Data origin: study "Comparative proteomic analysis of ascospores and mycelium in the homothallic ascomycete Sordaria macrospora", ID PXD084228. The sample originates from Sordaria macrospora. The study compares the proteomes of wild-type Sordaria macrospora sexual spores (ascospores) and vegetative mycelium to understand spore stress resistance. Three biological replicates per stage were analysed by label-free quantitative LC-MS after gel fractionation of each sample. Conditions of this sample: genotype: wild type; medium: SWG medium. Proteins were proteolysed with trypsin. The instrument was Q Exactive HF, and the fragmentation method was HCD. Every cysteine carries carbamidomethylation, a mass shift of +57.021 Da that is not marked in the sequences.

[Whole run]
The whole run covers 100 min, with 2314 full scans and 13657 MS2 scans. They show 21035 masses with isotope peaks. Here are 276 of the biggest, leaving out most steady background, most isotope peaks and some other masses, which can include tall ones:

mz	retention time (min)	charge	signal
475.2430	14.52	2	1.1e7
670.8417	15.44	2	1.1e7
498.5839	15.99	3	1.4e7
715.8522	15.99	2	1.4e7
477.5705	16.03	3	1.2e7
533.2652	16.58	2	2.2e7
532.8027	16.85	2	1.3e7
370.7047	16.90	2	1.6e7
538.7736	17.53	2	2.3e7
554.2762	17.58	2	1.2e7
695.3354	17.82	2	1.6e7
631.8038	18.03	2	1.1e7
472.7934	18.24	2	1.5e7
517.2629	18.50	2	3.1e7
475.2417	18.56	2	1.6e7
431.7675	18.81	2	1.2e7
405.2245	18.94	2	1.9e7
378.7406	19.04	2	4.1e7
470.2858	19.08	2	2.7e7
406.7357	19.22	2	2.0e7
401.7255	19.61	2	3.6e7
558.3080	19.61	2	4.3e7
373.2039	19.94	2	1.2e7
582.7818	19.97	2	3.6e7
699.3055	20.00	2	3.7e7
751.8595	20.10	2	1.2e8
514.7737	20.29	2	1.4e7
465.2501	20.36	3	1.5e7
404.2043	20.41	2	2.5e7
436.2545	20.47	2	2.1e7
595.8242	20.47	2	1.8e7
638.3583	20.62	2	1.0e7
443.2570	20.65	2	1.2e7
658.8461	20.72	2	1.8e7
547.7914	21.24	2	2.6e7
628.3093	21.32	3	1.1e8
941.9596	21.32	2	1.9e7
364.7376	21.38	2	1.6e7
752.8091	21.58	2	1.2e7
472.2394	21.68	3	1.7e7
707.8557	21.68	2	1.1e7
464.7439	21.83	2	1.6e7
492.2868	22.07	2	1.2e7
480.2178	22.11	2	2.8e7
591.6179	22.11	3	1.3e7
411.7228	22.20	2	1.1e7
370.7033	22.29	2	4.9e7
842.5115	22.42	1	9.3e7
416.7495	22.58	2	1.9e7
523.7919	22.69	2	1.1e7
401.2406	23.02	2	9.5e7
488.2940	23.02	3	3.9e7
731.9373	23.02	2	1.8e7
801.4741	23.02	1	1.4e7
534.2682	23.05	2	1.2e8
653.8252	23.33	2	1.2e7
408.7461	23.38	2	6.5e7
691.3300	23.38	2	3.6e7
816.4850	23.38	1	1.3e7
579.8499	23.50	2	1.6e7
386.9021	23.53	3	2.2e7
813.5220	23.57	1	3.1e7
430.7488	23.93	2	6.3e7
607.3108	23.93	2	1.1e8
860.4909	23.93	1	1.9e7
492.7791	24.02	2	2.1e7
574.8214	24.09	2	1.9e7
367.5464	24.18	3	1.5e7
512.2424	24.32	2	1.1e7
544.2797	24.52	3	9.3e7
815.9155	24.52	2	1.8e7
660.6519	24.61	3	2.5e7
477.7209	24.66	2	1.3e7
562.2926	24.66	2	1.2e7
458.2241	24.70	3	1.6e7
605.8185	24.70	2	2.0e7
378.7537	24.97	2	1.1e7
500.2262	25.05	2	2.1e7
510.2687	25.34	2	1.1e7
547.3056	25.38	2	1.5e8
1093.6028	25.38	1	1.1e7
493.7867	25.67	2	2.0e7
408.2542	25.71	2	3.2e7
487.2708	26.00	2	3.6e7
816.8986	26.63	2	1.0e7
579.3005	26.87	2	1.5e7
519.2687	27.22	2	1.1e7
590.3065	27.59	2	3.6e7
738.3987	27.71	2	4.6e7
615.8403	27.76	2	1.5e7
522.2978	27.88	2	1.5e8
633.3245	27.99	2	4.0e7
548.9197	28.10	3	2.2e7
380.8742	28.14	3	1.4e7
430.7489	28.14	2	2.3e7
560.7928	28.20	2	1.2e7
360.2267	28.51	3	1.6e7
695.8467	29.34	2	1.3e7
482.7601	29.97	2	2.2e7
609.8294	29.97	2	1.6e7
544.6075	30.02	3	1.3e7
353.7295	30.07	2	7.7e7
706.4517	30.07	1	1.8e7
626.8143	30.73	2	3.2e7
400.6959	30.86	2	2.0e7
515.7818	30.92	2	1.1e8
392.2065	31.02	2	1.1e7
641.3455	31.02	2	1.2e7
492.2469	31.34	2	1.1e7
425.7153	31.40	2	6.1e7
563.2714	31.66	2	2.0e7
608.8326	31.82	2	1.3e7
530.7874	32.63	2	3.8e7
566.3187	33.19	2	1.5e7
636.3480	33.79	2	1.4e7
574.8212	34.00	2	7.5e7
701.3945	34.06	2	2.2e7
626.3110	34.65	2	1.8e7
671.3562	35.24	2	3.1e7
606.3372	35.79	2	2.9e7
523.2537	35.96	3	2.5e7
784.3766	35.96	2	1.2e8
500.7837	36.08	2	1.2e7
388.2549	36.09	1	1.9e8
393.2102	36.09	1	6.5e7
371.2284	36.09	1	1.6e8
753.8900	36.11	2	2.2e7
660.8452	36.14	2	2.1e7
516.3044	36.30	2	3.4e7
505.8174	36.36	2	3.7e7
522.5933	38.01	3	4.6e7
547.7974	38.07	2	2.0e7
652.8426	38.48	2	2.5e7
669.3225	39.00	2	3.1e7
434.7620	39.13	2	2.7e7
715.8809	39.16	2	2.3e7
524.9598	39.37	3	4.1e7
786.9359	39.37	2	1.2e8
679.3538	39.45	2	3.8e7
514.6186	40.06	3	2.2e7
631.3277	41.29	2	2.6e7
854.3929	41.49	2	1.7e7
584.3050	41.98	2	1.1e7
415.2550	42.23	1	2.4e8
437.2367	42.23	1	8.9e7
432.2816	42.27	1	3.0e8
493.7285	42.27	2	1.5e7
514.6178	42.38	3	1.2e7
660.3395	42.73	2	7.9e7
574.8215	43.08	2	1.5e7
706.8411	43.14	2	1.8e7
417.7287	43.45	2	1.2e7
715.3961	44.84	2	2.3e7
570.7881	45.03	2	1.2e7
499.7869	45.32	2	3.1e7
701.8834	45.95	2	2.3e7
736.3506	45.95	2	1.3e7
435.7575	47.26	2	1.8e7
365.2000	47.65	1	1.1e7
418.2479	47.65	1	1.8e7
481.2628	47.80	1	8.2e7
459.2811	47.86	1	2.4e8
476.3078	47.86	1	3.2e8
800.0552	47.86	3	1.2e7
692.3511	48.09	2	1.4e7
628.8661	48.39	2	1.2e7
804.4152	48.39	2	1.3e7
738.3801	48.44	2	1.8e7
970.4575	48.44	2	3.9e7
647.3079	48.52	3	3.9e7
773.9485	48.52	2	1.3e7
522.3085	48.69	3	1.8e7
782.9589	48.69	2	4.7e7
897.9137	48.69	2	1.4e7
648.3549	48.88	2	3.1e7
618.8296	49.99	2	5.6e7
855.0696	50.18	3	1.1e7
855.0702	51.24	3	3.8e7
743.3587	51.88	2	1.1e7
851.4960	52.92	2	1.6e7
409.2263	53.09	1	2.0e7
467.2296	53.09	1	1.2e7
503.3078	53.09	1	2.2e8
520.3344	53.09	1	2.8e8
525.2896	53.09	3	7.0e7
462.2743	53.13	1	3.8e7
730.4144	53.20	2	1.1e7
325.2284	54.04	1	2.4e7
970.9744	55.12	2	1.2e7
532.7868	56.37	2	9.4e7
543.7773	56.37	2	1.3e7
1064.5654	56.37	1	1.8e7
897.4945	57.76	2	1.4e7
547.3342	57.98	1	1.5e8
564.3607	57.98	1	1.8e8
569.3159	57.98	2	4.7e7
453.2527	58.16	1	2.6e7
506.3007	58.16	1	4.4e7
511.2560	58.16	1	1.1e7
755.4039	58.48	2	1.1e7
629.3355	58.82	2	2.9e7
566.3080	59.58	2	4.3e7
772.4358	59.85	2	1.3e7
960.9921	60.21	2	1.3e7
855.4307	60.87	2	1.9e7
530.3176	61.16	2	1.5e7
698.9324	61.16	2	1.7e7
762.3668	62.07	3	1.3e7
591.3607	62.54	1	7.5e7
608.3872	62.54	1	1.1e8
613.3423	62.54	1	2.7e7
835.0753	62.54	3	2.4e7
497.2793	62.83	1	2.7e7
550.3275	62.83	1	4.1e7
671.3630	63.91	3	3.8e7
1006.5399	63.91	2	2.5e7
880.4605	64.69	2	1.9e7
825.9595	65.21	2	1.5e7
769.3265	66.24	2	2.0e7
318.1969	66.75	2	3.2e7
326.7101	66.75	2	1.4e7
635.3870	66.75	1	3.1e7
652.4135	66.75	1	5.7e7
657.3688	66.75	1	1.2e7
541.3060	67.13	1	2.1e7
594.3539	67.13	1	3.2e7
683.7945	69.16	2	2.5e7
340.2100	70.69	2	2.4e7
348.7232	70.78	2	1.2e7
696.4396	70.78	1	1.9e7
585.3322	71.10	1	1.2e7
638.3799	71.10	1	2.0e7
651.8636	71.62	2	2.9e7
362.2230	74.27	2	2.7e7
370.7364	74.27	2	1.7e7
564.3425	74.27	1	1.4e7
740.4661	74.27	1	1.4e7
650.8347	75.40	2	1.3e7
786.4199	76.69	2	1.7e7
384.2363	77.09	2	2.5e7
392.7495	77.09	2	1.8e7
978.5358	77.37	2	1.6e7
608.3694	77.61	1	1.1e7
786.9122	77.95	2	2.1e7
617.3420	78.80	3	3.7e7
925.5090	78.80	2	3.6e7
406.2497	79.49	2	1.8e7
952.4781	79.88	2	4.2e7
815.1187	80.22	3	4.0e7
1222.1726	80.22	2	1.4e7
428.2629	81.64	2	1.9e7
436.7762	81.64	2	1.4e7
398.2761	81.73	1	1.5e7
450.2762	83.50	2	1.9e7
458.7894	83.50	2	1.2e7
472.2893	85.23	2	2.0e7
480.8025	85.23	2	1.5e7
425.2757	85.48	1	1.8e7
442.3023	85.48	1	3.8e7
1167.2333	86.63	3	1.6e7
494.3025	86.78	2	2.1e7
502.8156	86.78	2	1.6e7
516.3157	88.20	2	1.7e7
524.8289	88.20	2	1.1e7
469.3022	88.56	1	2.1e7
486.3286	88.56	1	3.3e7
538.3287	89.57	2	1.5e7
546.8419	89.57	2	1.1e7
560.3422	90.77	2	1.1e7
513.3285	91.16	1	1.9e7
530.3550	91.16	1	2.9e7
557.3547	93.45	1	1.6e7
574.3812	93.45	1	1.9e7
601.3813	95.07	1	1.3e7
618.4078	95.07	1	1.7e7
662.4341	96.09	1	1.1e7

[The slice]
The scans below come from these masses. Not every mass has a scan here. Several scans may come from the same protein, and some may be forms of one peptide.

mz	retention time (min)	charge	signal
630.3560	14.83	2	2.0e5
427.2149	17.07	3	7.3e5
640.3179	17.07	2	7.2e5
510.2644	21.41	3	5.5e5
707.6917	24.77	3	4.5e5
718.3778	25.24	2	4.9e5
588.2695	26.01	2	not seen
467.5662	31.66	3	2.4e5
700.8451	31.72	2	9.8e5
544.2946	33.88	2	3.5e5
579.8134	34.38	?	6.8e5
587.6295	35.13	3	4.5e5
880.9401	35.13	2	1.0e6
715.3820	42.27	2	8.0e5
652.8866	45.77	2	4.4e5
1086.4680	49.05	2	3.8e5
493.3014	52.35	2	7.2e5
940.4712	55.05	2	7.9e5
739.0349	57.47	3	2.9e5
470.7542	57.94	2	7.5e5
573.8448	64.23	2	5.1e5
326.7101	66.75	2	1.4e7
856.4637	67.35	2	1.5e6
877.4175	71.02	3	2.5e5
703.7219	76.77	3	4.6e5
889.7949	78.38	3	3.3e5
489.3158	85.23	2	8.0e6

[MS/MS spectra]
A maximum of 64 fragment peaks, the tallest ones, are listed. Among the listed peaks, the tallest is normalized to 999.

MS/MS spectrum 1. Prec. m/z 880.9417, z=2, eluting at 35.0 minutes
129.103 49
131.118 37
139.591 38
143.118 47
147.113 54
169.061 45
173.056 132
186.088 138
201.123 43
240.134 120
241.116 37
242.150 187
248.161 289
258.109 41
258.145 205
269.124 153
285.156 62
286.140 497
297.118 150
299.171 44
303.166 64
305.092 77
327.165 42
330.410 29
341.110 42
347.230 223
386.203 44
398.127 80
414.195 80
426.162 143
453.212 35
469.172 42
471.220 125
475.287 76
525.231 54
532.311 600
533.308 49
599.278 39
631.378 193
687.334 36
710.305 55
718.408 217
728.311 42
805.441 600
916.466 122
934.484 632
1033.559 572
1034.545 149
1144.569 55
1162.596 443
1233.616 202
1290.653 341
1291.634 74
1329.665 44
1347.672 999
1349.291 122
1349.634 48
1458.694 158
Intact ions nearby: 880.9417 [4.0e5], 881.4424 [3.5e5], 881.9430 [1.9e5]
Fragment matches: 147.113 y1 +K, 248.161 y2 +T, 347.230 y3 +V, 475.287 y4 +Q, 532.311 y5 +G, 631.378 y6 +V, 718.408 y7 +S, 805.441 y8 +S, 934.484 y9 +E, 1033.559 y10 +V, 1162.596 y11 +E, 1290.653 y13 +GA, 1347.672 y14 +G, 173.056 b2 +DG, 286.140 b3 +L, 414.195 b4 +Q, 471.220 b5 +G, 599.278 b7 +GA, 129.103 y1-H2O, 916.466 y9-H2O, 1329.665 y14-H2O, 1458.694 y15-NH3, 453.212 b5-H2O, 710.305 b8-H2O, 258.145 a3, 386.203 a4, 186.088 internal QG, 201.123 internal VT, 242.150 internal LQ, 258.109 internal GAE, 285.156 internal VGQ, 299.171 internal GLQ
Top hit: DGLQGGAEVESSVGQVTK, 99%
Source protein: AB hydrolase-1 domain-containing protein (SMACR_07068, A0A8S8ZA59)

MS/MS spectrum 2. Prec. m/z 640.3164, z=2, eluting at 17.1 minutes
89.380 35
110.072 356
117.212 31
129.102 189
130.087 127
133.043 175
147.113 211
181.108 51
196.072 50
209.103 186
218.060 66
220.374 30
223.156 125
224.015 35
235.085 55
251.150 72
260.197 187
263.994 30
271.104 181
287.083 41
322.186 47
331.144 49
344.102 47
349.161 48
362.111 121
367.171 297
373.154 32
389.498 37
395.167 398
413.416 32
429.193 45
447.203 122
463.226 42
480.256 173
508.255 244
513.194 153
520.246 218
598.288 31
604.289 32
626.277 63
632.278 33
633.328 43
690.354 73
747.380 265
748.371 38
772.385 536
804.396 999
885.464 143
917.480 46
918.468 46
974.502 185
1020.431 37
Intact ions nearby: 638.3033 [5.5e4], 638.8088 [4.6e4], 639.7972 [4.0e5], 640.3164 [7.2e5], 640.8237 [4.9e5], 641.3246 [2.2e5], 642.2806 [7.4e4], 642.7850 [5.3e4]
Fragment matches: 147.113 y1 +K, 260.197 y2 +I, 604.289 y5 +NDD, 772.385 y7 +PA, 885.464 y8 +L, 395.167 b4, 508.255 b5 +L, 1020.431 b10, 129.102 y1-H2O, 130.087 y1-NH3, 367.171 a4, 480.256 a5, 322.186 internal AHL, 513.194 internal PANDD, 626.277 internal PANDDI, 110.072 imm H
Top hit: ADAHLPANDDIK, 90%
Source protein: Histidine--tRNA ligase, mitochondrial (SMACR_05873, A0A8S8ZJA7)

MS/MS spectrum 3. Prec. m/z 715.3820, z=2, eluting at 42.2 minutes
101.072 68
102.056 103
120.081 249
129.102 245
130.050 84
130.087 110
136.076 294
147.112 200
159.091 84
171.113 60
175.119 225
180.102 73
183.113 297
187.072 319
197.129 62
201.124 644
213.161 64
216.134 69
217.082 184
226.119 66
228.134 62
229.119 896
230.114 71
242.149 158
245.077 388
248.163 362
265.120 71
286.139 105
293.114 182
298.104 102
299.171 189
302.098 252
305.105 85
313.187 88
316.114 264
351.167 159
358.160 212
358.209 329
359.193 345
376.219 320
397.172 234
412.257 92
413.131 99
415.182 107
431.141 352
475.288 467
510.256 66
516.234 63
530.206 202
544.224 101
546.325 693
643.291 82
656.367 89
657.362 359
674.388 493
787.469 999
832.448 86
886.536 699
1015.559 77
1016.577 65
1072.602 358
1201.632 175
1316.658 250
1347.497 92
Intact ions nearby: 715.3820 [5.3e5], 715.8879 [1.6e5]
Fragment matches: 147.112 y1 +K, 248.163 y2 +T, 376.219 y3 +Q, 475.288 y4 +V, 546.325 y5 +A, 674.388 y6 +Q, 787.469 y7 +L, 886.536 y8 +V, 1072.602 y10 +GE, 1201.632 y11 +E, 1316.658 y12 +D, 229.119 b2 +ID, 358.160 b3 +E, 415.182 b4 +G, 544.224 b5 +E, 643.291 b6 +V, 129.102 y1-H2O, 130.087 y1-NH3, 358.209 y3-H2O, 359.193 y3-NH3, 656.367 y6-H2O, 657.362 y6-NH3, 397.172 b4-H2O, 201.124 a2, 516.234 a5, 171.113 internal AV, 187.072 internal EG, 213.161 internal VL, 217.082 internal DE-CO, 228.134 internal VQ, 230.114 internal QT, 242.149 internal LQ, 245.077 internal DE, 286.139 internal GEV, 298.104 internal EGE-H2O, 299.171 internal QAV, 302.098 internal DEG, 313.187 internal LQA, 316.114 internal EGE, 412.257 internal VLQA, 431.141 internal DEGE, 101.072 imm Q, 102.056 imm E
Top hit: IDEGEVLQAVQTK, 99%
Source protein: GS1 protein (SMACR_03751, A0A8S8ZME0)

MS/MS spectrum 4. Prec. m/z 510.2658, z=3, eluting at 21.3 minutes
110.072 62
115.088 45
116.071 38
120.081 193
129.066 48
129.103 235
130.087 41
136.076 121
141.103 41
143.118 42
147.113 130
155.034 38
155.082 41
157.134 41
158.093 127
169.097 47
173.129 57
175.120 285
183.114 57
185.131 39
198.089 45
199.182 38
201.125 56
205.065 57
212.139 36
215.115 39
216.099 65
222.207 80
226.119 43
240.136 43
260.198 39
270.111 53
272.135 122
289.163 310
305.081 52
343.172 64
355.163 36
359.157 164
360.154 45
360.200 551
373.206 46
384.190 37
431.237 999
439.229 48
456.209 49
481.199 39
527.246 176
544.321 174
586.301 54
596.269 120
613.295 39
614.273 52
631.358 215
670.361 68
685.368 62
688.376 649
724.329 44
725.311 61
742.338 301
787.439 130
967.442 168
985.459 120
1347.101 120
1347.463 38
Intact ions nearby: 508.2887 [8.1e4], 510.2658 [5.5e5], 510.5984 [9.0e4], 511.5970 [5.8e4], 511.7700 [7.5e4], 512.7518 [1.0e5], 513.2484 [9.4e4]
Fragment matches: 175.120 y1 +R, 289.163 y3 +GG, 360.200 y4 +A, 431.237 y5 +A, 544.321 y6 +I, 631.358 y7 +S, 688.376 y8 +G, 787.439 y9 +V, 359.157 b3 +KDD, 456.209 b4 +P, 527.246 b5 +A, 614.273 b6 +S, 742.338 b7 +Q, 985.459 b10 +VGS, 158.093 y1-NH3, 215.115 y2-NH3, 272.135 y3-NH3, 343.172 y4-NH3, 670.361 y8-H2O, 226.119 b2-H2O, 596.269 b6-H2O, 724.329 b7-H2O, 725.311 b7-NH3, 967.442 b10-H2O, 129.066 internal AG, 141.103 internal PA-CO, 157.134 internal IA-CO, 169.097 internal PA, 173.129 internal SI-CO, 183.114 internal SI-H2O, 185.131 internal IA, 198.089 internal SQ-H2O, 201.125 internal SI, 216.099 internal SQ, 384.190 internal PASQ
Top hit: KDDPASQVGSIAAGGR, 99%
Source protein: Histidine--tRNA ligase, mitochondrial (SMACR_05873, A0A8S8ZJA7)

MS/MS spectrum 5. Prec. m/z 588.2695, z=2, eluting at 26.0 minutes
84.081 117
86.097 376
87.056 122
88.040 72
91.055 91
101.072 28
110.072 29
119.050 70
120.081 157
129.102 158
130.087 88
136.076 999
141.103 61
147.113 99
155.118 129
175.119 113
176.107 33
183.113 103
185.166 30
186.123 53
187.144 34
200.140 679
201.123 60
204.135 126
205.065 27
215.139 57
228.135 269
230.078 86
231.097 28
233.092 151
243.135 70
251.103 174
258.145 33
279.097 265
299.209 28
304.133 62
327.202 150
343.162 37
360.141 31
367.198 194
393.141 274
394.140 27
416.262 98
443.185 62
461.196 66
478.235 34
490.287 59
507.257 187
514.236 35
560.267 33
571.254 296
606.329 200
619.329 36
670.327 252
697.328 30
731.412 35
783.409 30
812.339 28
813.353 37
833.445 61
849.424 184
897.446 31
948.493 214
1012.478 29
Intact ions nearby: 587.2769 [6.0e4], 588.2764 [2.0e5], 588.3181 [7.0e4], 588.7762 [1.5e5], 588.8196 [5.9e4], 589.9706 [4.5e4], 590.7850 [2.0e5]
Fragment matches: 147.113 y1 +K, 204.135 y2 +G, 367.198 y3 +Y, 514.236 y4 +M(ox), 571.254 y5 +G, 670.327 y6 +V, 783.409 y7 +L, 897.446 y8 +N, 1012.478 y9 +D, 279.097 b2 +YD, 393.141 b3 +N, 129.102 y1-H2O, 130.087 y1-NH3, 186.123 y2-H2O, 507.257 y5-CH4SO, 606.329 y6-CH4SO, 251.103 a2, 205.065 internal GM(ox), 230.078 internal DN, 304.133 internal VGM(ox), 343.162 internal DNL, 84.081 imm K-NH3, 86.097 imm L/I, 87.056 imm N, 88.040 imm D, 136.076 imm Y
Top hit: YDNLVGM(ox)YGK, 90%
Source protein: Histidine--tRNA ligase, mitochondrial (SMACR_05873, A0A8S8ZJA7)
Probably co-isolated: NLVTEETLEK, 2+, precursor 588.32. Ions: 228.135 b2, 327.202 b3, 490.287 y4, 619.329 y5, 849.424 y7, 948.493 y8

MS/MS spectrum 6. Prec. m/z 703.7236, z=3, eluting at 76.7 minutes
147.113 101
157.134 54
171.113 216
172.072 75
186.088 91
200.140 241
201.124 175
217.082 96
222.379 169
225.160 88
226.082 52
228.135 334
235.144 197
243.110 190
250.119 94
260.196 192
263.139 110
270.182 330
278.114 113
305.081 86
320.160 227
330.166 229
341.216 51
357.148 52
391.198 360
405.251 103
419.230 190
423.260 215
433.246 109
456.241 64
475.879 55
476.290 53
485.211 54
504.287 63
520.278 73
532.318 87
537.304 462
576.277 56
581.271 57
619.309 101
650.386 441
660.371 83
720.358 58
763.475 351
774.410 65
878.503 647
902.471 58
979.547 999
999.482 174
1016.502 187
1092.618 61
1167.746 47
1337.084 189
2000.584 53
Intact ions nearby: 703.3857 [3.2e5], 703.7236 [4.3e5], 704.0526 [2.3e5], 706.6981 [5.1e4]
Fragment matches: 147.113 y1 +K, 260.196 y2 +I, 423.260 y3 +Y, 537.304 y4 +N, 650.386 y5 +I, 763.475 y6 +I, 878.503 y7 +D, 979.547 y8 +T, 1092.618 y9 +I, 171.113 b2 +IG, 270.182 b3 +V, 433.246 b4 +Y, 532.318 b5 +V, 660.371 b6 +Q, 774.410 b7 +N, 902.471 b9 +AG, 1016.502 b10 +N, 405.251 y3-H2O, 520.278 y4-NH3, 999.482 b10-NH3, 172.072 internal GN, 186.088 internal NA, 200.140 internal VQ-CO, 217.082 internal TD, 228.135 internal VQ, 235.144 internal VY-CO, 243.110 internal QN, 250.119 internal NY-CO, 263.139 internal VY, 278.114 internal NY, 320.160 internal GVY, 330.166 internal ITD, 341.216 internal IIN, 391.198 internal YVQ, 419.230 internal GVYV
Top hit: IGVYVQNAGNITDIINYIK selected as M+1, 99%
Source protein: Histidine--tRNA ligase, mitochondrial (SMACR_05873, A0A8S8ZJA7)

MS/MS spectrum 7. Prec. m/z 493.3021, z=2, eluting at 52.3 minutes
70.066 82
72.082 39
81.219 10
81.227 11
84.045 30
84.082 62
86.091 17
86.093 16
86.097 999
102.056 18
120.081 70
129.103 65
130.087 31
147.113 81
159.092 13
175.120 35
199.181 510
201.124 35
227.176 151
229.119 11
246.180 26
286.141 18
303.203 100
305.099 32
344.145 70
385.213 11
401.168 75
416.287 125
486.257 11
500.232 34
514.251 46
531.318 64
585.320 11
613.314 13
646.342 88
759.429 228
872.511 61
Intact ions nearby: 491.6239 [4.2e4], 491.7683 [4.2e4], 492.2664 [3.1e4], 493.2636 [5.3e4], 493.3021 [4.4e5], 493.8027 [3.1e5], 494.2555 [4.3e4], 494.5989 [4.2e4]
Fragment matches: 147.113 y1 +K, 246.180 y2 +V, 303.203 y3 +G, 416.287 y4 +L, 531.318 y5 +D, 646.342 y6 +D, 759.429 y7 +L, 872.511 y8 +L, 227.176 b2 +LL, 129.103 y1-H2O, 130.087 y1-NH3, 199.181 a2, 201.124 internal LD-CO, 229.119 internal LD, 286.141 internal DLG, 344.145 internal LDD, 401.168 internal DDLG, 72.082 imm V, 84.082 imm K-NH3, 86.097 imm L/I
Top hit: LLLDDLGVK, 99%
Source protein: AB hydrolase-1 domain-containing protein (SMACR_07068, A0A8S8ZA59)

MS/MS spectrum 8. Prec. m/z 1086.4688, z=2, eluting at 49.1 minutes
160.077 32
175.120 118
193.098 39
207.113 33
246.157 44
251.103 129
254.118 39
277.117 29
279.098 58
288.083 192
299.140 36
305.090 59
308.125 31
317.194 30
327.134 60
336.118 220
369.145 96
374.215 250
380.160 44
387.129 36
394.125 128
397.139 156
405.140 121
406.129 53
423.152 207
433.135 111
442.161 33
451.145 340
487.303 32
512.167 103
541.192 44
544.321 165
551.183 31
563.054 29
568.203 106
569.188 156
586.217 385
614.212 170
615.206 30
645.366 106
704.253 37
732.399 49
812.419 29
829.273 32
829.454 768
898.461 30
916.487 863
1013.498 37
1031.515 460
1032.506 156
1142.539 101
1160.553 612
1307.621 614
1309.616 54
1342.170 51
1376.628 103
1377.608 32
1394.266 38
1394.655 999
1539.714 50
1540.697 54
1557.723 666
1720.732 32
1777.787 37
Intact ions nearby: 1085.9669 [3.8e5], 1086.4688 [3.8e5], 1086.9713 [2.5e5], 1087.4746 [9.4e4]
Fragment matches: 175.120 y1 +R, 246.157 y2 +A, 317.194 y3 +A, 374.215 y4 +G, 487.303 y5 +L, 544.321 y6 +G, 645.366 y7 +T, 732.399 y8 +S, 829.454 y9 +P, 916.487 y10 +S, 1031.515 y11 +D, 1160.553 y12 +E, 1307.621 y13 +F, 1394.655 y14 +S, 1557.723 y15 +Y, 1777.787 y17 +GY, 279.098 b2 +YD, 394.125 b3 +D, 451.145 b4 +G, 614.212 b5 +Y, 812.419 y9-NH3, 1013.498 y11-H2O, 1142.539 y12-H2O, 1539.714 y15-H2O, 1540.697 y15-NH3, 433.135 b4-H2O, 251.103 a2, 423.152 a4, 586.217 a5, 277.117 internal FE, 288.083 internal DDG, 299.140 internal YY-CO, 327.134 internal YY, 336.118 internal DGY
Top hit: YDDGYYSFEDSPSTGLGAAR selected as M+1, 99%
Source protein: AB hydrolase-1 domain-containing protein (SMACR_07068, A0A8S8ZA59)

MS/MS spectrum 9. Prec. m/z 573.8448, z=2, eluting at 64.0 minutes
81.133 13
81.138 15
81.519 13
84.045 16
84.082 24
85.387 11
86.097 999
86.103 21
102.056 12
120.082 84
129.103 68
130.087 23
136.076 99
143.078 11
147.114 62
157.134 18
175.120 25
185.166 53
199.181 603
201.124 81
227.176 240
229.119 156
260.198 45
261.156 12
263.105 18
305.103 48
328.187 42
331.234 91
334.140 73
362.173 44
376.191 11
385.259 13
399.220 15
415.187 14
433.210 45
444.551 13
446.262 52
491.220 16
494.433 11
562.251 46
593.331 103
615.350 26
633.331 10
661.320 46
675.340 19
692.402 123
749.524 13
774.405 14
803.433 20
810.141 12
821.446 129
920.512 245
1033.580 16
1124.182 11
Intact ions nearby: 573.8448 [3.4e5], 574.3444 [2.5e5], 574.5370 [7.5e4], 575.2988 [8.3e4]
Fragment matches: 147.114 y1 +K, 260.198 y2 +L, 331.234 y3 +A, 446.262 y4 +D, 593.331 y5 +F, 692.402 y6 +V, 821.446 y7 +E, 920.512 y8 +V, 227.176 b2 +II, 129.103 y1-H2O, 130.087 y1-NH3, 803.433 y7-H2O, 199.181 a2, 201.124 internal VE-CO, 229.119 internal VE, 263.105 internal FD, 328.187 internal VEV, 334.140 internal FDA, 362.173 internal VFD, 376.191 internal EVF, 433.210 internal VFDA, 84.045 imm E-H2O, 84.082 imm K-NH3, 86.097 imm L/I, 102.056 imm E, 120.082 imm F
Top hit: IIVEVFDALK, 99%
Source protein: Histidine--tRNA ligase, mitochondrial (SMACR_05873, A0A8S8ZJA7)

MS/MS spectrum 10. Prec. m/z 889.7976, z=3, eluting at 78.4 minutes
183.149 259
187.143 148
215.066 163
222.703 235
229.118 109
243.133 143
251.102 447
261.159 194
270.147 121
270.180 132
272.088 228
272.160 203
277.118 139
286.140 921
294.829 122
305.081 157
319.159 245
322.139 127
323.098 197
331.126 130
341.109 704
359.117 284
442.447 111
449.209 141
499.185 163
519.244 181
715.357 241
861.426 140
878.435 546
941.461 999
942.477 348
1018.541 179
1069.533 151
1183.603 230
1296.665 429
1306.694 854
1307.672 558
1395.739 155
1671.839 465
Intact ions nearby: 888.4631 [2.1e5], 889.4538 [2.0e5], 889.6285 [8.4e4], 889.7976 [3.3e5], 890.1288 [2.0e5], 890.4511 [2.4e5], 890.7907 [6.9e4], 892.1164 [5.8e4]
Fragment matches: 319.159 y3 +GDK, 519.244 y5 +AE, 715.357 y7 +PV, 941.461 y9 +PE, 1069.533 y10 +K, 1183.603 y11 +N, 1296.665 y12 +I, 1395.739 y13 +V, 1671.839 y15 +FE, 286.140 b3 +GLD, 449.209 b4 +Y, 272.160 internal TGL, 322.139 internal YTG
Top hit: GLDYYTGLIFEVINKPEPVAEGDK, 90%
Source protein: Histidine--tRNA ligase, mitochondrial (SMACR_05873, A0A8S8ZJA7)

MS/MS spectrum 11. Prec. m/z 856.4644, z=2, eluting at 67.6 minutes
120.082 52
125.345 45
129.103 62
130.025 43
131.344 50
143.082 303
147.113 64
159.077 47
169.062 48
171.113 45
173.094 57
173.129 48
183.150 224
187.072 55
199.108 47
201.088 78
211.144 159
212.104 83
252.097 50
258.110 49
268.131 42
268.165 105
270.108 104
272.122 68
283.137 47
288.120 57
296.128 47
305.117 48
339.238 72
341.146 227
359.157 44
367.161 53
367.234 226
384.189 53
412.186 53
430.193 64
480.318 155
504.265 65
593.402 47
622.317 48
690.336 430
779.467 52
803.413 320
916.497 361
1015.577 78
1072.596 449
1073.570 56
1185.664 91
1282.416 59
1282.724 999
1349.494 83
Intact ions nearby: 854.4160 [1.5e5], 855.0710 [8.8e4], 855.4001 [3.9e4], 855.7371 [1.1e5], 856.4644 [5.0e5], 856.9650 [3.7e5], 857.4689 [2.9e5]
Fragment matches: 147.113 y1 +K, 504.265 y4 +DEL, 690.336 y6 +GE, 803.413 y7 +L, 916.497 y8 +I, 1015.577 y9 +V, 1072.596 y10 +G, 1185.664 y11 +L, 1282.724 y12 +P, 143.082 b2 +AA, 272.122 b3 +E, 430.193 b5 +GT, 129.103 y1-H2O, 412.186 b5-H2O, 622.317 b7-H2O, 159.077 internal GT, 169.062 internal EG-H2O, 171.113 internal LG, 173.094 internal AE-CO, 183.150 internal PL-CO, 187.072 internal EG, 199.108 internal TP, 201.088 internal AE, 211.144 internal PL, 258.110 internal AEG, 268.165 internal PLG, 270.108 internal EGT-H2O, 288.120 internal EGT, 359.157 internal AEGT, 367.234 internal PLGV, 480.318 internal PLGVI, 593.402 internal PLGVIL
Top hit: AAEGTPLGVILGEDELK, 99%
Source protein: Histidine--tRNA ligase, mitochondrial (SMACR_05873, A0A8S8ZJA7)

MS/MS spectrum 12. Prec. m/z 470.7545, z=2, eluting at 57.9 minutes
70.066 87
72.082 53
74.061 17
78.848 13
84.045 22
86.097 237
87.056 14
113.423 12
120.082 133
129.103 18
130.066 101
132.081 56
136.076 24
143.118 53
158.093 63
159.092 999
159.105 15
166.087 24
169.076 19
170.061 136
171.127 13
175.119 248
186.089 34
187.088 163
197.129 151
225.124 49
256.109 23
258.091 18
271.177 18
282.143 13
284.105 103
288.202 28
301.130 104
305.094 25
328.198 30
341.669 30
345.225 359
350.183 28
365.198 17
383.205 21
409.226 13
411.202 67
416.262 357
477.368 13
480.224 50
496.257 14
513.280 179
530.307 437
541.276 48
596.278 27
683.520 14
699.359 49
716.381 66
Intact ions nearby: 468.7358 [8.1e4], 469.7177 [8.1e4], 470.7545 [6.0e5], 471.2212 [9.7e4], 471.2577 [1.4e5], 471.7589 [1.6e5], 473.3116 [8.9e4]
Fragment matches: 175.119 y1 +R, 288.202 y2 +I, 345.225 y3 +G, 416.262 y4 +A, 530.307 y5 +N, 716.381 y6 +W, 225.124 b2 +(pyro)-QL, 411.202 b3 +W, 596.278 b5 +NA, 158.093 y1-NH3, 271.177 y2-NH3, 328.198 y3-NH3, 513.280 y5-NH3, 699.359 y6-NH3, 350.183 y6-NH3 2+, 84.045 a1, 197.129 a2, 383.205 a3, 186.089 internal NA, 301.130 internal WN, 86.097 imm L/I, 87.056 imm N, 159.092 imm W
Top hit: (pyro)-QLWNAGIR, 99%
Source protein: Histidine--tRNA ligase, mitochondrial (SMACR_05873, A0A8S8ZJA7)

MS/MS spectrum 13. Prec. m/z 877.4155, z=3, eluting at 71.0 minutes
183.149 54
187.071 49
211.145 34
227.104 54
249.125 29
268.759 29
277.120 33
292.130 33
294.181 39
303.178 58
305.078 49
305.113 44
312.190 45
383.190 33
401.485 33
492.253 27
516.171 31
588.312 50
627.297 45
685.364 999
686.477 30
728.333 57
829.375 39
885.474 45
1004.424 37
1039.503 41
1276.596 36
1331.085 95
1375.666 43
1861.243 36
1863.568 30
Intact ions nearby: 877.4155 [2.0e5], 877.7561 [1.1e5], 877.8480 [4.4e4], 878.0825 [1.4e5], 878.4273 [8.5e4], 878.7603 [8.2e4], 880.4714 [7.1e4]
Fragment matches: 303.178 y3 +AGR, 588.312 y6 +GVE, 685.364 y7 +P, 885.474 y9 +SI, 1276.596 y12 +FED, 1375.666 y13 +V, 187.071 b2 +GE, 627.297 b6, 492.253 y10-NH3 2+, 183.149 internal PI-CO, 211.145 internal PI, 227.104 internal EP, 249.125 internal FE-CO, 277.120 internal FE, 294.181 internal PIT-H2O, 312.190 internal PIT, 383.190 internal PGVE, 516.171 internal PEEC
Top hit: GEEPITPEECLVFEDSIPGVEAGR, 90%
Source protein: GS1 protein (SMACR_03751, A0A8S8ZME0)

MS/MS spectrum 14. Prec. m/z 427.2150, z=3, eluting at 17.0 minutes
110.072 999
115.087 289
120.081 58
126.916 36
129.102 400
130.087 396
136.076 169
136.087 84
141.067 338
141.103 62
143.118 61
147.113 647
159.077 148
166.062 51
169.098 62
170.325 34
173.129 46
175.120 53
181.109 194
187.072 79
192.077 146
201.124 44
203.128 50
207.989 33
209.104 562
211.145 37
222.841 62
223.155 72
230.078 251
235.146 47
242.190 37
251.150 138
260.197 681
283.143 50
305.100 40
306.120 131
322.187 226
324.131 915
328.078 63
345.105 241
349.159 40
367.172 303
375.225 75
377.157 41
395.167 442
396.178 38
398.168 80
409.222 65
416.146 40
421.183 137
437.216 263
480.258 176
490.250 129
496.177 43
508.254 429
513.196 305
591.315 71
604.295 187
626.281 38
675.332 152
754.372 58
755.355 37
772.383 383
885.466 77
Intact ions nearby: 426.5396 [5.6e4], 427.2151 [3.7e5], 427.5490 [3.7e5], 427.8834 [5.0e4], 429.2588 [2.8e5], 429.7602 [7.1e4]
The same neutral mass as scan 2, at another charge and at about the same time. The peaks in common include that scan's b4, b5, y1, y2, y5, y7 and y8.
Fragment matches: 147.113 y1 +K, 260.197 y2 +I, 375.225 y3 +D, 490.250 y4 +D, 604.295 y5 +N, 675.332 y6 +A, 772.383 y7 +P, 885.466 y8 +L, 187.072 b2 +AD, 395.167 b4 +AH, 508.254 b5 +L, 129.102 y1-H2O, 130.087 y1-NH3, 754.372 y7-H2O, 755.355 y7-NH3, 377.157 b4-H2O, 159.077 a2, 367.172 a4, 480.258 a5, 141.103 internal PA-CO, 169.098 internal PA, 181.109 internal AH-CO, 209.104 internal AH, 211.145 internal LP, 223.155 internal HL-CO, 230.078 internal ND, 251.150 internal HL, 283.143 internal PAN, 322.187 internal AHL, 324.131 internal DAH, 345.105 internal NDD, 398.168 internal PAND, 437.216 internal DAHL, 513.196 internal PANDD, 626.281 internal PANDDI, 110.072 imm H
Top hit: ADAHLPANDDIK, 98%
Source protein: Histidine--tRNA ligase, mitochondrial (SMACR_05873, A0A8S8ZJA7)

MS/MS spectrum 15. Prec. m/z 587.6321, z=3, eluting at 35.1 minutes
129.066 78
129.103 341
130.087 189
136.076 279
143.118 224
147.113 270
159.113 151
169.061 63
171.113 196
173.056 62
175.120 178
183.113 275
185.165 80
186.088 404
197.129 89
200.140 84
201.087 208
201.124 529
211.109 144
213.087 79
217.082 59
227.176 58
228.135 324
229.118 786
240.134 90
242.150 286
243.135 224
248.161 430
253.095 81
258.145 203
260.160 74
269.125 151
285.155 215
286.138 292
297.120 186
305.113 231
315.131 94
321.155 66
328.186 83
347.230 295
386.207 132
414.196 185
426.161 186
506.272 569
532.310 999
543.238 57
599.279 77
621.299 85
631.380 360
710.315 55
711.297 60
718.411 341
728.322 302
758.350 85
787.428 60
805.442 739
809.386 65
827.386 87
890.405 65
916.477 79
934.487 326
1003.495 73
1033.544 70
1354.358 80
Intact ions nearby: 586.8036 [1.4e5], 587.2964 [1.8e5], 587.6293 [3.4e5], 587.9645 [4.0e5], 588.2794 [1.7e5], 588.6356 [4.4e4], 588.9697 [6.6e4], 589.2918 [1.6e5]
The same neutral mass as scan 1, at another charge and at about the same time. Shared peaks include scan 1's y2, y3, y5, y6, y7, y8, y9 and y10.
Fragment matches: 147.113 y1 +K, 248.161 y2 +T, 347.230 y3 +V, 532.310 y5 +GQ, 631.380 y6 +V, 718.411 y7 +S, 805.442 y8 +S, 934.487 y9 +E, 1033.544 y10 +V, 173.056 b2 +DG, 286.138 b3 +L, 414.196 b4 +Q, 599.279 b7 +GGA, 728.322 b8 +E, 827.386 b9 +V, 129.103 y1-H2O, 130.087 y1-NH3, 787.428 y8-H2O, 916.477 y9-H2O, 710.315 b8-H2O, 711.297 b8-NH3, 809.386 b9-H2O, 258.145 a3, 129.066 internal GA, 143.118 internal GL-CO, 171.113 internal GL, 183.113 internal VT-H2O, 186.088 internal QG, 200.140 internal QV-CO, 201.087 internal AE, 201.124 internal VT, 211.109 internal EV-H2O, 217.082 internal ES, 228.135 internal QV, 229.118 internal EV, 242.150 internal LQ, 285.155 internal VGQ, 315.131 internal GGAE
Top hit: DGLQGGAEVESSVGQVTK, 99%
Source protein: AB hydrolase-1 domain-containing protein (SMACR_07068, A0A8S8ZA59)

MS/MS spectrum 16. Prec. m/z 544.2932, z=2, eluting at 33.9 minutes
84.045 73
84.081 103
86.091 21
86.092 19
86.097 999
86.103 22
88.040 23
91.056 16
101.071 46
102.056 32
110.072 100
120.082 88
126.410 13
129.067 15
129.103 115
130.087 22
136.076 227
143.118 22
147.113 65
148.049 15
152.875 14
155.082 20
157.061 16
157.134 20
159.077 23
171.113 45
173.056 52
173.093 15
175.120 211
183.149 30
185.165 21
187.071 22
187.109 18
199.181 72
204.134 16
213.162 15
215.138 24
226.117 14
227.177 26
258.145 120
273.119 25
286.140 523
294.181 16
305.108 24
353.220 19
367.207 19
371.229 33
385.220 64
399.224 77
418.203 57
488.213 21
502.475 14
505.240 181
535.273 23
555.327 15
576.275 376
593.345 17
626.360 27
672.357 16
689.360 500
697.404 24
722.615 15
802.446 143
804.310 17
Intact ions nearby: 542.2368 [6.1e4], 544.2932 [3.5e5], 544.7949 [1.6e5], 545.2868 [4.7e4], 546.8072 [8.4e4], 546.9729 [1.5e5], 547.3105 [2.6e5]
Fragment matches: 175.120 y1 +R, 418.203 y4 +GAD, 505.240 y5 +S, 576.275 y6 +A, 689.360 y7 +L, 802.446 y8 +I, 173.056 b2 +DG, 286.140 b3 +L, 399.224 b4 +I, 273.119 y2-NH3, 488.213 y5-NH3, 88.040 a1, 258.145 a3, 371.229 a4, 101.071 internal GA-CO, 129.067 internal GA, 143.118 internal GL-CO, 159.077 internal AS, 171.113 internal GL, 187.071 internal AD, 199.181 internal LI-CO, 227.177 internal LI, 86.097 imm L/I
Top hit: DGLILASGADR, 99%
Source protein: CTLH domain-containing protein (SMACR_04484, A0A8S9A2Z3)

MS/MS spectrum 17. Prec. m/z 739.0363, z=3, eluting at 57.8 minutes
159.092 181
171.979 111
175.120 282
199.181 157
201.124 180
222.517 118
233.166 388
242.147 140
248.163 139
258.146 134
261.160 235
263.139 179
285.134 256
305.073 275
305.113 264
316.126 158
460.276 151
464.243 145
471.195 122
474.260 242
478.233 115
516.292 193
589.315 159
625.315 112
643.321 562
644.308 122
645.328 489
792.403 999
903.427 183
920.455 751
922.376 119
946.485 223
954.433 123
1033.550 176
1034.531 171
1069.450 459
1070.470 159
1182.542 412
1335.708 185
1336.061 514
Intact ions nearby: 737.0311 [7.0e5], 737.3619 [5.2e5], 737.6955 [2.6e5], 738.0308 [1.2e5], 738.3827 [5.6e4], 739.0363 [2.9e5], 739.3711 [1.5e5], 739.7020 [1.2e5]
Fragment matches: 175.120 y1 +R, 516.292 y4 +QVN, 645.328 y5 +E, 792.403 y6 +F, 920.455 y7 +Q, 1033.550 y8 +L, 922.376 b9, 1069.450 b10 +F, 1182.542 b11 +L, 903.427 y7-NH3, 201.124 a2, 233.166 internal FL-CO, 242.147 internal LQ, 261.160 internal FL, 471.195 internal HDAF
Top hit: IDSPEGHDAFLLQFEQVNR, 90%
Source protein: AB hydrolase-1 domain-containing protein (SMACR_07068, A0A8S8ZA59)

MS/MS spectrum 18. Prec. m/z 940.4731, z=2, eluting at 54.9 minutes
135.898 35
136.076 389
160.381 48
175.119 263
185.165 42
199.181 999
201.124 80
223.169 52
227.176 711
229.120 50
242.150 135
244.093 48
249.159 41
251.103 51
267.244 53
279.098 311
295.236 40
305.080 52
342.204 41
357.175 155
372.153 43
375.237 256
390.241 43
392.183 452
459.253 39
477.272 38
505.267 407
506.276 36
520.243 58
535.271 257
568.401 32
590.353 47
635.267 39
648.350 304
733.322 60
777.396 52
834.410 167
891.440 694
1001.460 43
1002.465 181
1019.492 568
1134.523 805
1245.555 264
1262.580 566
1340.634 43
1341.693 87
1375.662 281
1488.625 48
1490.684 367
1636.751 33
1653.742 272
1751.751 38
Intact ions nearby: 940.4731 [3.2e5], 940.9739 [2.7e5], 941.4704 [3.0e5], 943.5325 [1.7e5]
Fragment matches: 175.119 y1 +R, 375.237 y3 +SL, 535.271 y4 +C, 648.350 y5 +L, 777.396 y6 +E, 834.410 y7 +G, 891.440 y8 +G, 1019.492 y9 +Q, 1134.523 y10 +D, 1262.580 y11 +Q, 1375.662 y12 +L, 1490.684 y13 +D, 1653.742 y14 +Y, 227.176 b2 +LI, 390.241 b3 +Y, 505.267 b4 +D, 1002.465 y9-NH3, 1245.555 y11-NH3, 1636.751 y14-NH3, 199.181 a2, 477.272 a4, 201.124 internal SL, 229.120 internal DL, 242.150 internal LQ, 244.093 internal QD, 251.103 internal YD-CO, 279.098 internal YD, 357.175 internal DLQ, 372.153 internal QDQ, 392.183 internal IYD, 520.243 internal YDLQ, 136.076 imm Y
Top hit: LIYDLQDQGGELCSLR, 99%
Source protein: Histidine--tRNA ligase, mitochondrial (SMACR_05873, A0A8S8ZJA7)

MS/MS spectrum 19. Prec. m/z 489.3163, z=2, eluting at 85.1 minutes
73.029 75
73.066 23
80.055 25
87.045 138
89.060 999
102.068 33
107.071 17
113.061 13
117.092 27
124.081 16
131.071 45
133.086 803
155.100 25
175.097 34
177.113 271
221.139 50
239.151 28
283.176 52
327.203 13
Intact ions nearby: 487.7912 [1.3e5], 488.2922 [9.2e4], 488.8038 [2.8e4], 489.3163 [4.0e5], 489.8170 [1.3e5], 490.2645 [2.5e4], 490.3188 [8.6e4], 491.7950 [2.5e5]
Fragment matches: nothing assigned
Top hit: none found

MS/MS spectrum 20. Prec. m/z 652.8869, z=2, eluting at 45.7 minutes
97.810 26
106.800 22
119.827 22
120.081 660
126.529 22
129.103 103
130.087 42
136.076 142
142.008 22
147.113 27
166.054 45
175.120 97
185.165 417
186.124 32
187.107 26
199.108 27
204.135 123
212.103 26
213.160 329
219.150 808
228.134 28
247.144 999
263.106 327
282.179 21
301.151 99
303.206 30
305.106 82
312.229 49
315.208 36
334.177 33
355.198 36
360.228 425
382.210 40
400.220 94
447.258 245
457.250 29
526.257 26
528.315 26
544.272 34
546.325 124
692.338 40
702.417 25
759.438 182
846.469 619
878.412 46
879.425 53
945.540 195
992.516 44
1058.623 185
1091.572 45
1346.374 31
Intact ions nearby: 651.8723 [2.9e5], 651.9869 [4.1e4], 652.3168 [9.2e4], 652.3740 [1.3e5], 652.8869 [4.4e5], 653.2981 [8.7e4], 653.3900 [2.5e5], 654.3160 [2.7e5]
Fragment matches: 147.113 y1 +K, 204.135 y2 +G, 303.206 y3 +V, 447.258 y5 +SG, 702.417 y8 +GVV, 846.469 y10 +SG, 1058.623 y12 +LV, 247.144 b2 +FV, 360.228 b3 +L, 546.325 b5 +VS, 759.438 b8 +GGV, 945.540 b10 +VS, 129.103 y1-H2O, 130.087 y1-NH3, 186.124 y2-H2O, 187.107 y2-NH3, 528.315 b5-H2O, 219.150 a2, 185.165 internal VL-CO, 213.160 internal VL, 301.151 internal VSGG, 312.229 internal VLV, 120.081 imm F
Top hit: FVLVSGGVVSGVGK, 99%
Source protein: Uncharacterized protein (SMACR_06675, A0A8S8ZP93)

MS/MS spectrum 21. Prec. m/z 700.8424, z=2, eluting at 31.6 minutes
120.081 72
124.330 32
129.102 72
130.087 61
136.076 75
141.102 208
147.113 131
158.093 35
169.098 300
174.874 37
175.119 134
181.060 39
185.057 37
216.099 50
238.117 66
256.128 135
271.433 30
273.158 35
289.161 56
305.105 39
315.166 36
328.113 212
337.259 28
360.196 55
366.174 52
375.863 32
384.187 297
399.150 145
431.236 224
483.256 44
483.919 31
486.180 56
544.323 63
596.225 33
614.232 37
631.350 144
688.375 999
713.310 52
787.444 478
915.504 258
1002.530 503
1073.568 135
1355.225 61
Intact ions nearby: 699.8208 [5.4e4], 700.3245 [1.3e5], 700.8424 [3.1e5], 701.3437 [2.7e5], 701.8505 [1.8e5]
Against scan 4, this peptide measures about 128.11 Da lighter. Recurring here: that scan's y1, y3, y4, y5, y6, y7, y8 and y9. Shifted by that mass: scan 4's b5 to 399.150 (b4 here), b6 to 486.180 (b5 here), b7 to 614.232 (b6 here).
Fragment matches: 175.119 y1 +R, 289.161 y3 +GG, 360.196 y4 +A, 431.236 y5 +A, 544.323 y6 +I, 631.350 y7 +S, 688.375 y8 +G, 787.444 y9 +V, 915.504 y10 +Q, 1002.530 y11 +S, 1073.568 y12 +A, 328.113 b3 +DDP, 399.150 b4 +A, 486.180 b5 +S, 614.232 b6 +Q, 713.310 b7 +V, 158.093 y1-NH3, 596.225 b6-H2O, 141.102 internal PA-CO, 169.098 internal PA, 216.099 internal SQ, 238.117 internal PAS-H2O, 256.128 internal PAS, 315.166 internal SQV, 384.187 internal PASQ, 483.256 internal PASQV
Top hit: DDPASQVGSIAAGGR, 99%
Source protein: Histidine--tRNA ligase, mitochondrial (SMACR_05873, A0A8S8ZJA7)

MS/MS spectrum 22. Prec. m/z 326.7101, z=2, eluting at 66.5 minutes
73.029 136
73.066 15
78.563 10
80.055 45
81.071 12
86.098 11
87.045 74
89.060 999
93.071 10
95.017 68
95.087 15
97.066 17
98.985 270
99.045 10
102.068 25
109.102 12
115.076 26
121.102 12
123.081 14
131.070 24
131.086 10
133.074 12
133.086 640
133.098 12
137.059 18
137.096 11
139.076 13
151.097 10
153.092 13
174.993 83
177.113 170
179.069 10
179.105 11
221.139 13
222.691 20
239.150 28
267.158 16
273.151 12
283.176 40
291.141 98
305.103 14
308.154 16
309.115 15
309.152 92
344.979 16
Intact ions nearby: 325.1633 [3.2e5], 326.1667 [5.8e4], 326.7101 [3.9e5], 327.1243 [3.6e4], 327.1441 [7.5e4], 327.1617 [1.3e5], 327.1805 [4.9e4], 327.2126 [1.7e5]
Fragment matches: nothing assigned
Top hit: none found

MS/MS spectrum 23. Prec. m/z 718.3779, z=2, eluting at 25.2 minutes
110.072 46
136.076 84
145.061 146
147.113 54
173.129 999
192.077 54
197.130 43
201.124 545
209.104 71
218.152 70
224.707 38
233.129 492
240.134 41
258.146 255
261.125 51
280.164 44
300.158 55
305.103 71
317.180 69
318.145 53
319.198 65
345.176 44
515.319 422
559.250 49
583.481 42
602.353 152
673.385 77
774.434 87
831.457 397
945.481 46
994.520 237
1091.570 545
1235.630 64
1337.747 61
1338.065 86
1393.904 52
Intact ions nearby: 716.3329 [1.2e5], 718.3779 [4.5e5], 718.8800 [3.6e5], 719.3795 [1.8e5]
Fragment matches: 147.113 y1 +K, 218.152 y2 +A, 319.198 y3 +T, 515.319 y5 +PV, 602.353 y6 +S, 673.385 y7 +A, 774.434 y8 +T, 831.457 y9 +G, 994.520 y10 +Y, 1091.570 y11 +P, 1235.630 y13 +GS, 201.124 b2 +SL, 258.146 b3 +G, 345.176 b4 +S, 240.134 b3-H2O, 173.129 a2, 317.180 a4, 145.061 internal GS, 197.130 internal PV, 233.129 internal PY-CO, 261.125 internal PY, 318.145 internal PYG, 136.076 imm Y
Top hit: SLGSPYGTASPVTAK, 99%
Source protein: AB hydrolase-1 domain-containing protein (SMACR_07068, A0A8S8ZA59)

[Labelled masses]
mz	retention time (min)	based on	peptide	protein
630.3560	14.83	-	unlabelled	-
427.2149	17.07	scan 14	ADAHLPANDDIK	Histidine--tRNA ligase, mitochondrial (A0A8S8ZJA7)
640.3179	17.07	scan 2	ADAHLPANDDIK	Histidine--tRNA ligase, mitochondrial (A0A8S8ZJA7)
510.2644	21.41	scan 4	KDDPASQVGSIAAGGR	Histidine--tRNA ligase, mitochondrial (A0A8S8ZJA7)
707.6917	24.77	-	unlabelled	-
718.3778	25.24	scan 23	SLGSPYGTASPVTAK	AB hydrolase-1 domain-containing protein (A0A8S8ZA59)
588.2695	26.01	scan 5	YDNLVGM(ox)YGK	Histidine--tRNA ligase, mitochondrial (A0A8S8ZJA7)
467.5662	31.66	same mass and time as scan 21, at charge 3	DDPASQVGSIAAGGR	Histidine--tRNA ligase, mitochondrial (A0A8S8ZJA7)
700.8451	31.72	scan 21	DDPASQVGSIAAGGR	Histidine--tRNA ligase, mitochondrial (A0A8S8ZJA7)
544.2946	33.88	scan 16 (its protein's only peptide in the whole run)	DGLILASGADR	CTLH domain-containing protein (A0A8S9A2Z3) (rests on one peptide)
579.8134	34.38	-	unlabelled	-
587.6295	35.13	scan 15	DGLQGGAEVESSVGQVTK	AB hydrolase-1 domain-containing protein (A0A8S8ZA59)
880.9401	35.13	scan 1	DGLQGGAEVESSVGQVTK	AB hydrolase-1 domain-containing protein (A0A8S8ZA59)
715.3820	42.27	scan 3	IDEGEVLQAVQTK	GS1 protein (A0A8S8ZME0)
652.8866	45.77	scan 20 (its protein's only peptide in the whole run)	FVLVSGGVVSGVGK	Uncharacterized protein (A0A8S8ZP93) (rests on one peptide)
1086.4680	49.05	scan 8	YDDGYYSFEDSPSTGLGAAR selected as M+1	AB hydrolase-1 domain-containing protein (A0A8S8ZA59)
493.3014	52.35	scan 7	LLLDDLGVK	AB hydrolase-1 domain-containing protein (A0A8S8ZA59)
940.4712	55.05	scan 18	LIYDLQDQGGELCSLR	Histidine--tRNA ligase, mitochondrial (A0A8S8ZJA7)
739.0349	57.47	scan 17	IDSPEGHDAFLLQFEQVNR	AB hydrolase-1 domain-containing protein (A0A8S8ZA59)
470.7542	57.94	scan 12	(pyro)-QLWNAGIR	Histidine--tRNA ligase, mitochondrial (A0A8S8ZJA7)
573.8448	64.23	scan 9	IIVEVFDALK	Histidine--tRNA ligase, mitochondrial (A0A8S8ZJA7)
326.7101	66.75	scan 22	unlabelled	-
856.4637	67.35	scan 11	AAEGTPLGVILGEDELK	Histidine--tRNA ligase, mitochondrial (A0A8S8ZJA7)
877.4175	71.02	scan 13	GEEPITPEECLVFEDSIPGVEAGR	GS1 protein (A0A8S8ZME0)
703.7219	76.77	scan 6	IGVYVQNAGNITDIINYIK selected as M+1	Histidine--tRNA ligase, mitochondrial (A0A8S8ZJA7)
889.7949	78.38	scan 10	GLDYYTGLIFEVINKPEPVAEGDK	Histidine--tRNA ligase, mitochondrial (A0A8S8ZJA7)
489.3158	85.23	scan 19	likely an ethoxylated polymer, in a series with steps of C2H4O	-

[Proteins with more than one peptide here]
- Scans 1, 7, 8, 15, 17 and 23: 5 peptides of AB hydrolase-1 domain-containing protein (SMACR_07068, A0A8S8ZA59). These scans cover residues 110-124, 151-159, 218-237, 447-465 and 482-499 of its 514 residues.
- Scans 2, 4, 5, 6, 9, 10, 11, 12, 14, 18 and 21: 10 peptides of Histidine--tRNA ligase, mitochondrial (SMACR_05873, A0A8S8ZJA7). These scans cover residues 136-151, 217-226, 289-319, 350-373, 379-404, 462-469 and 486-502 of its 538 residues.
- Scans 3 and 13: 2 peptides of GS1 protein (SMACR_03751, A0A8S8ZME0). These scans cover residues 201-224 and 359-371 of its 375 residues.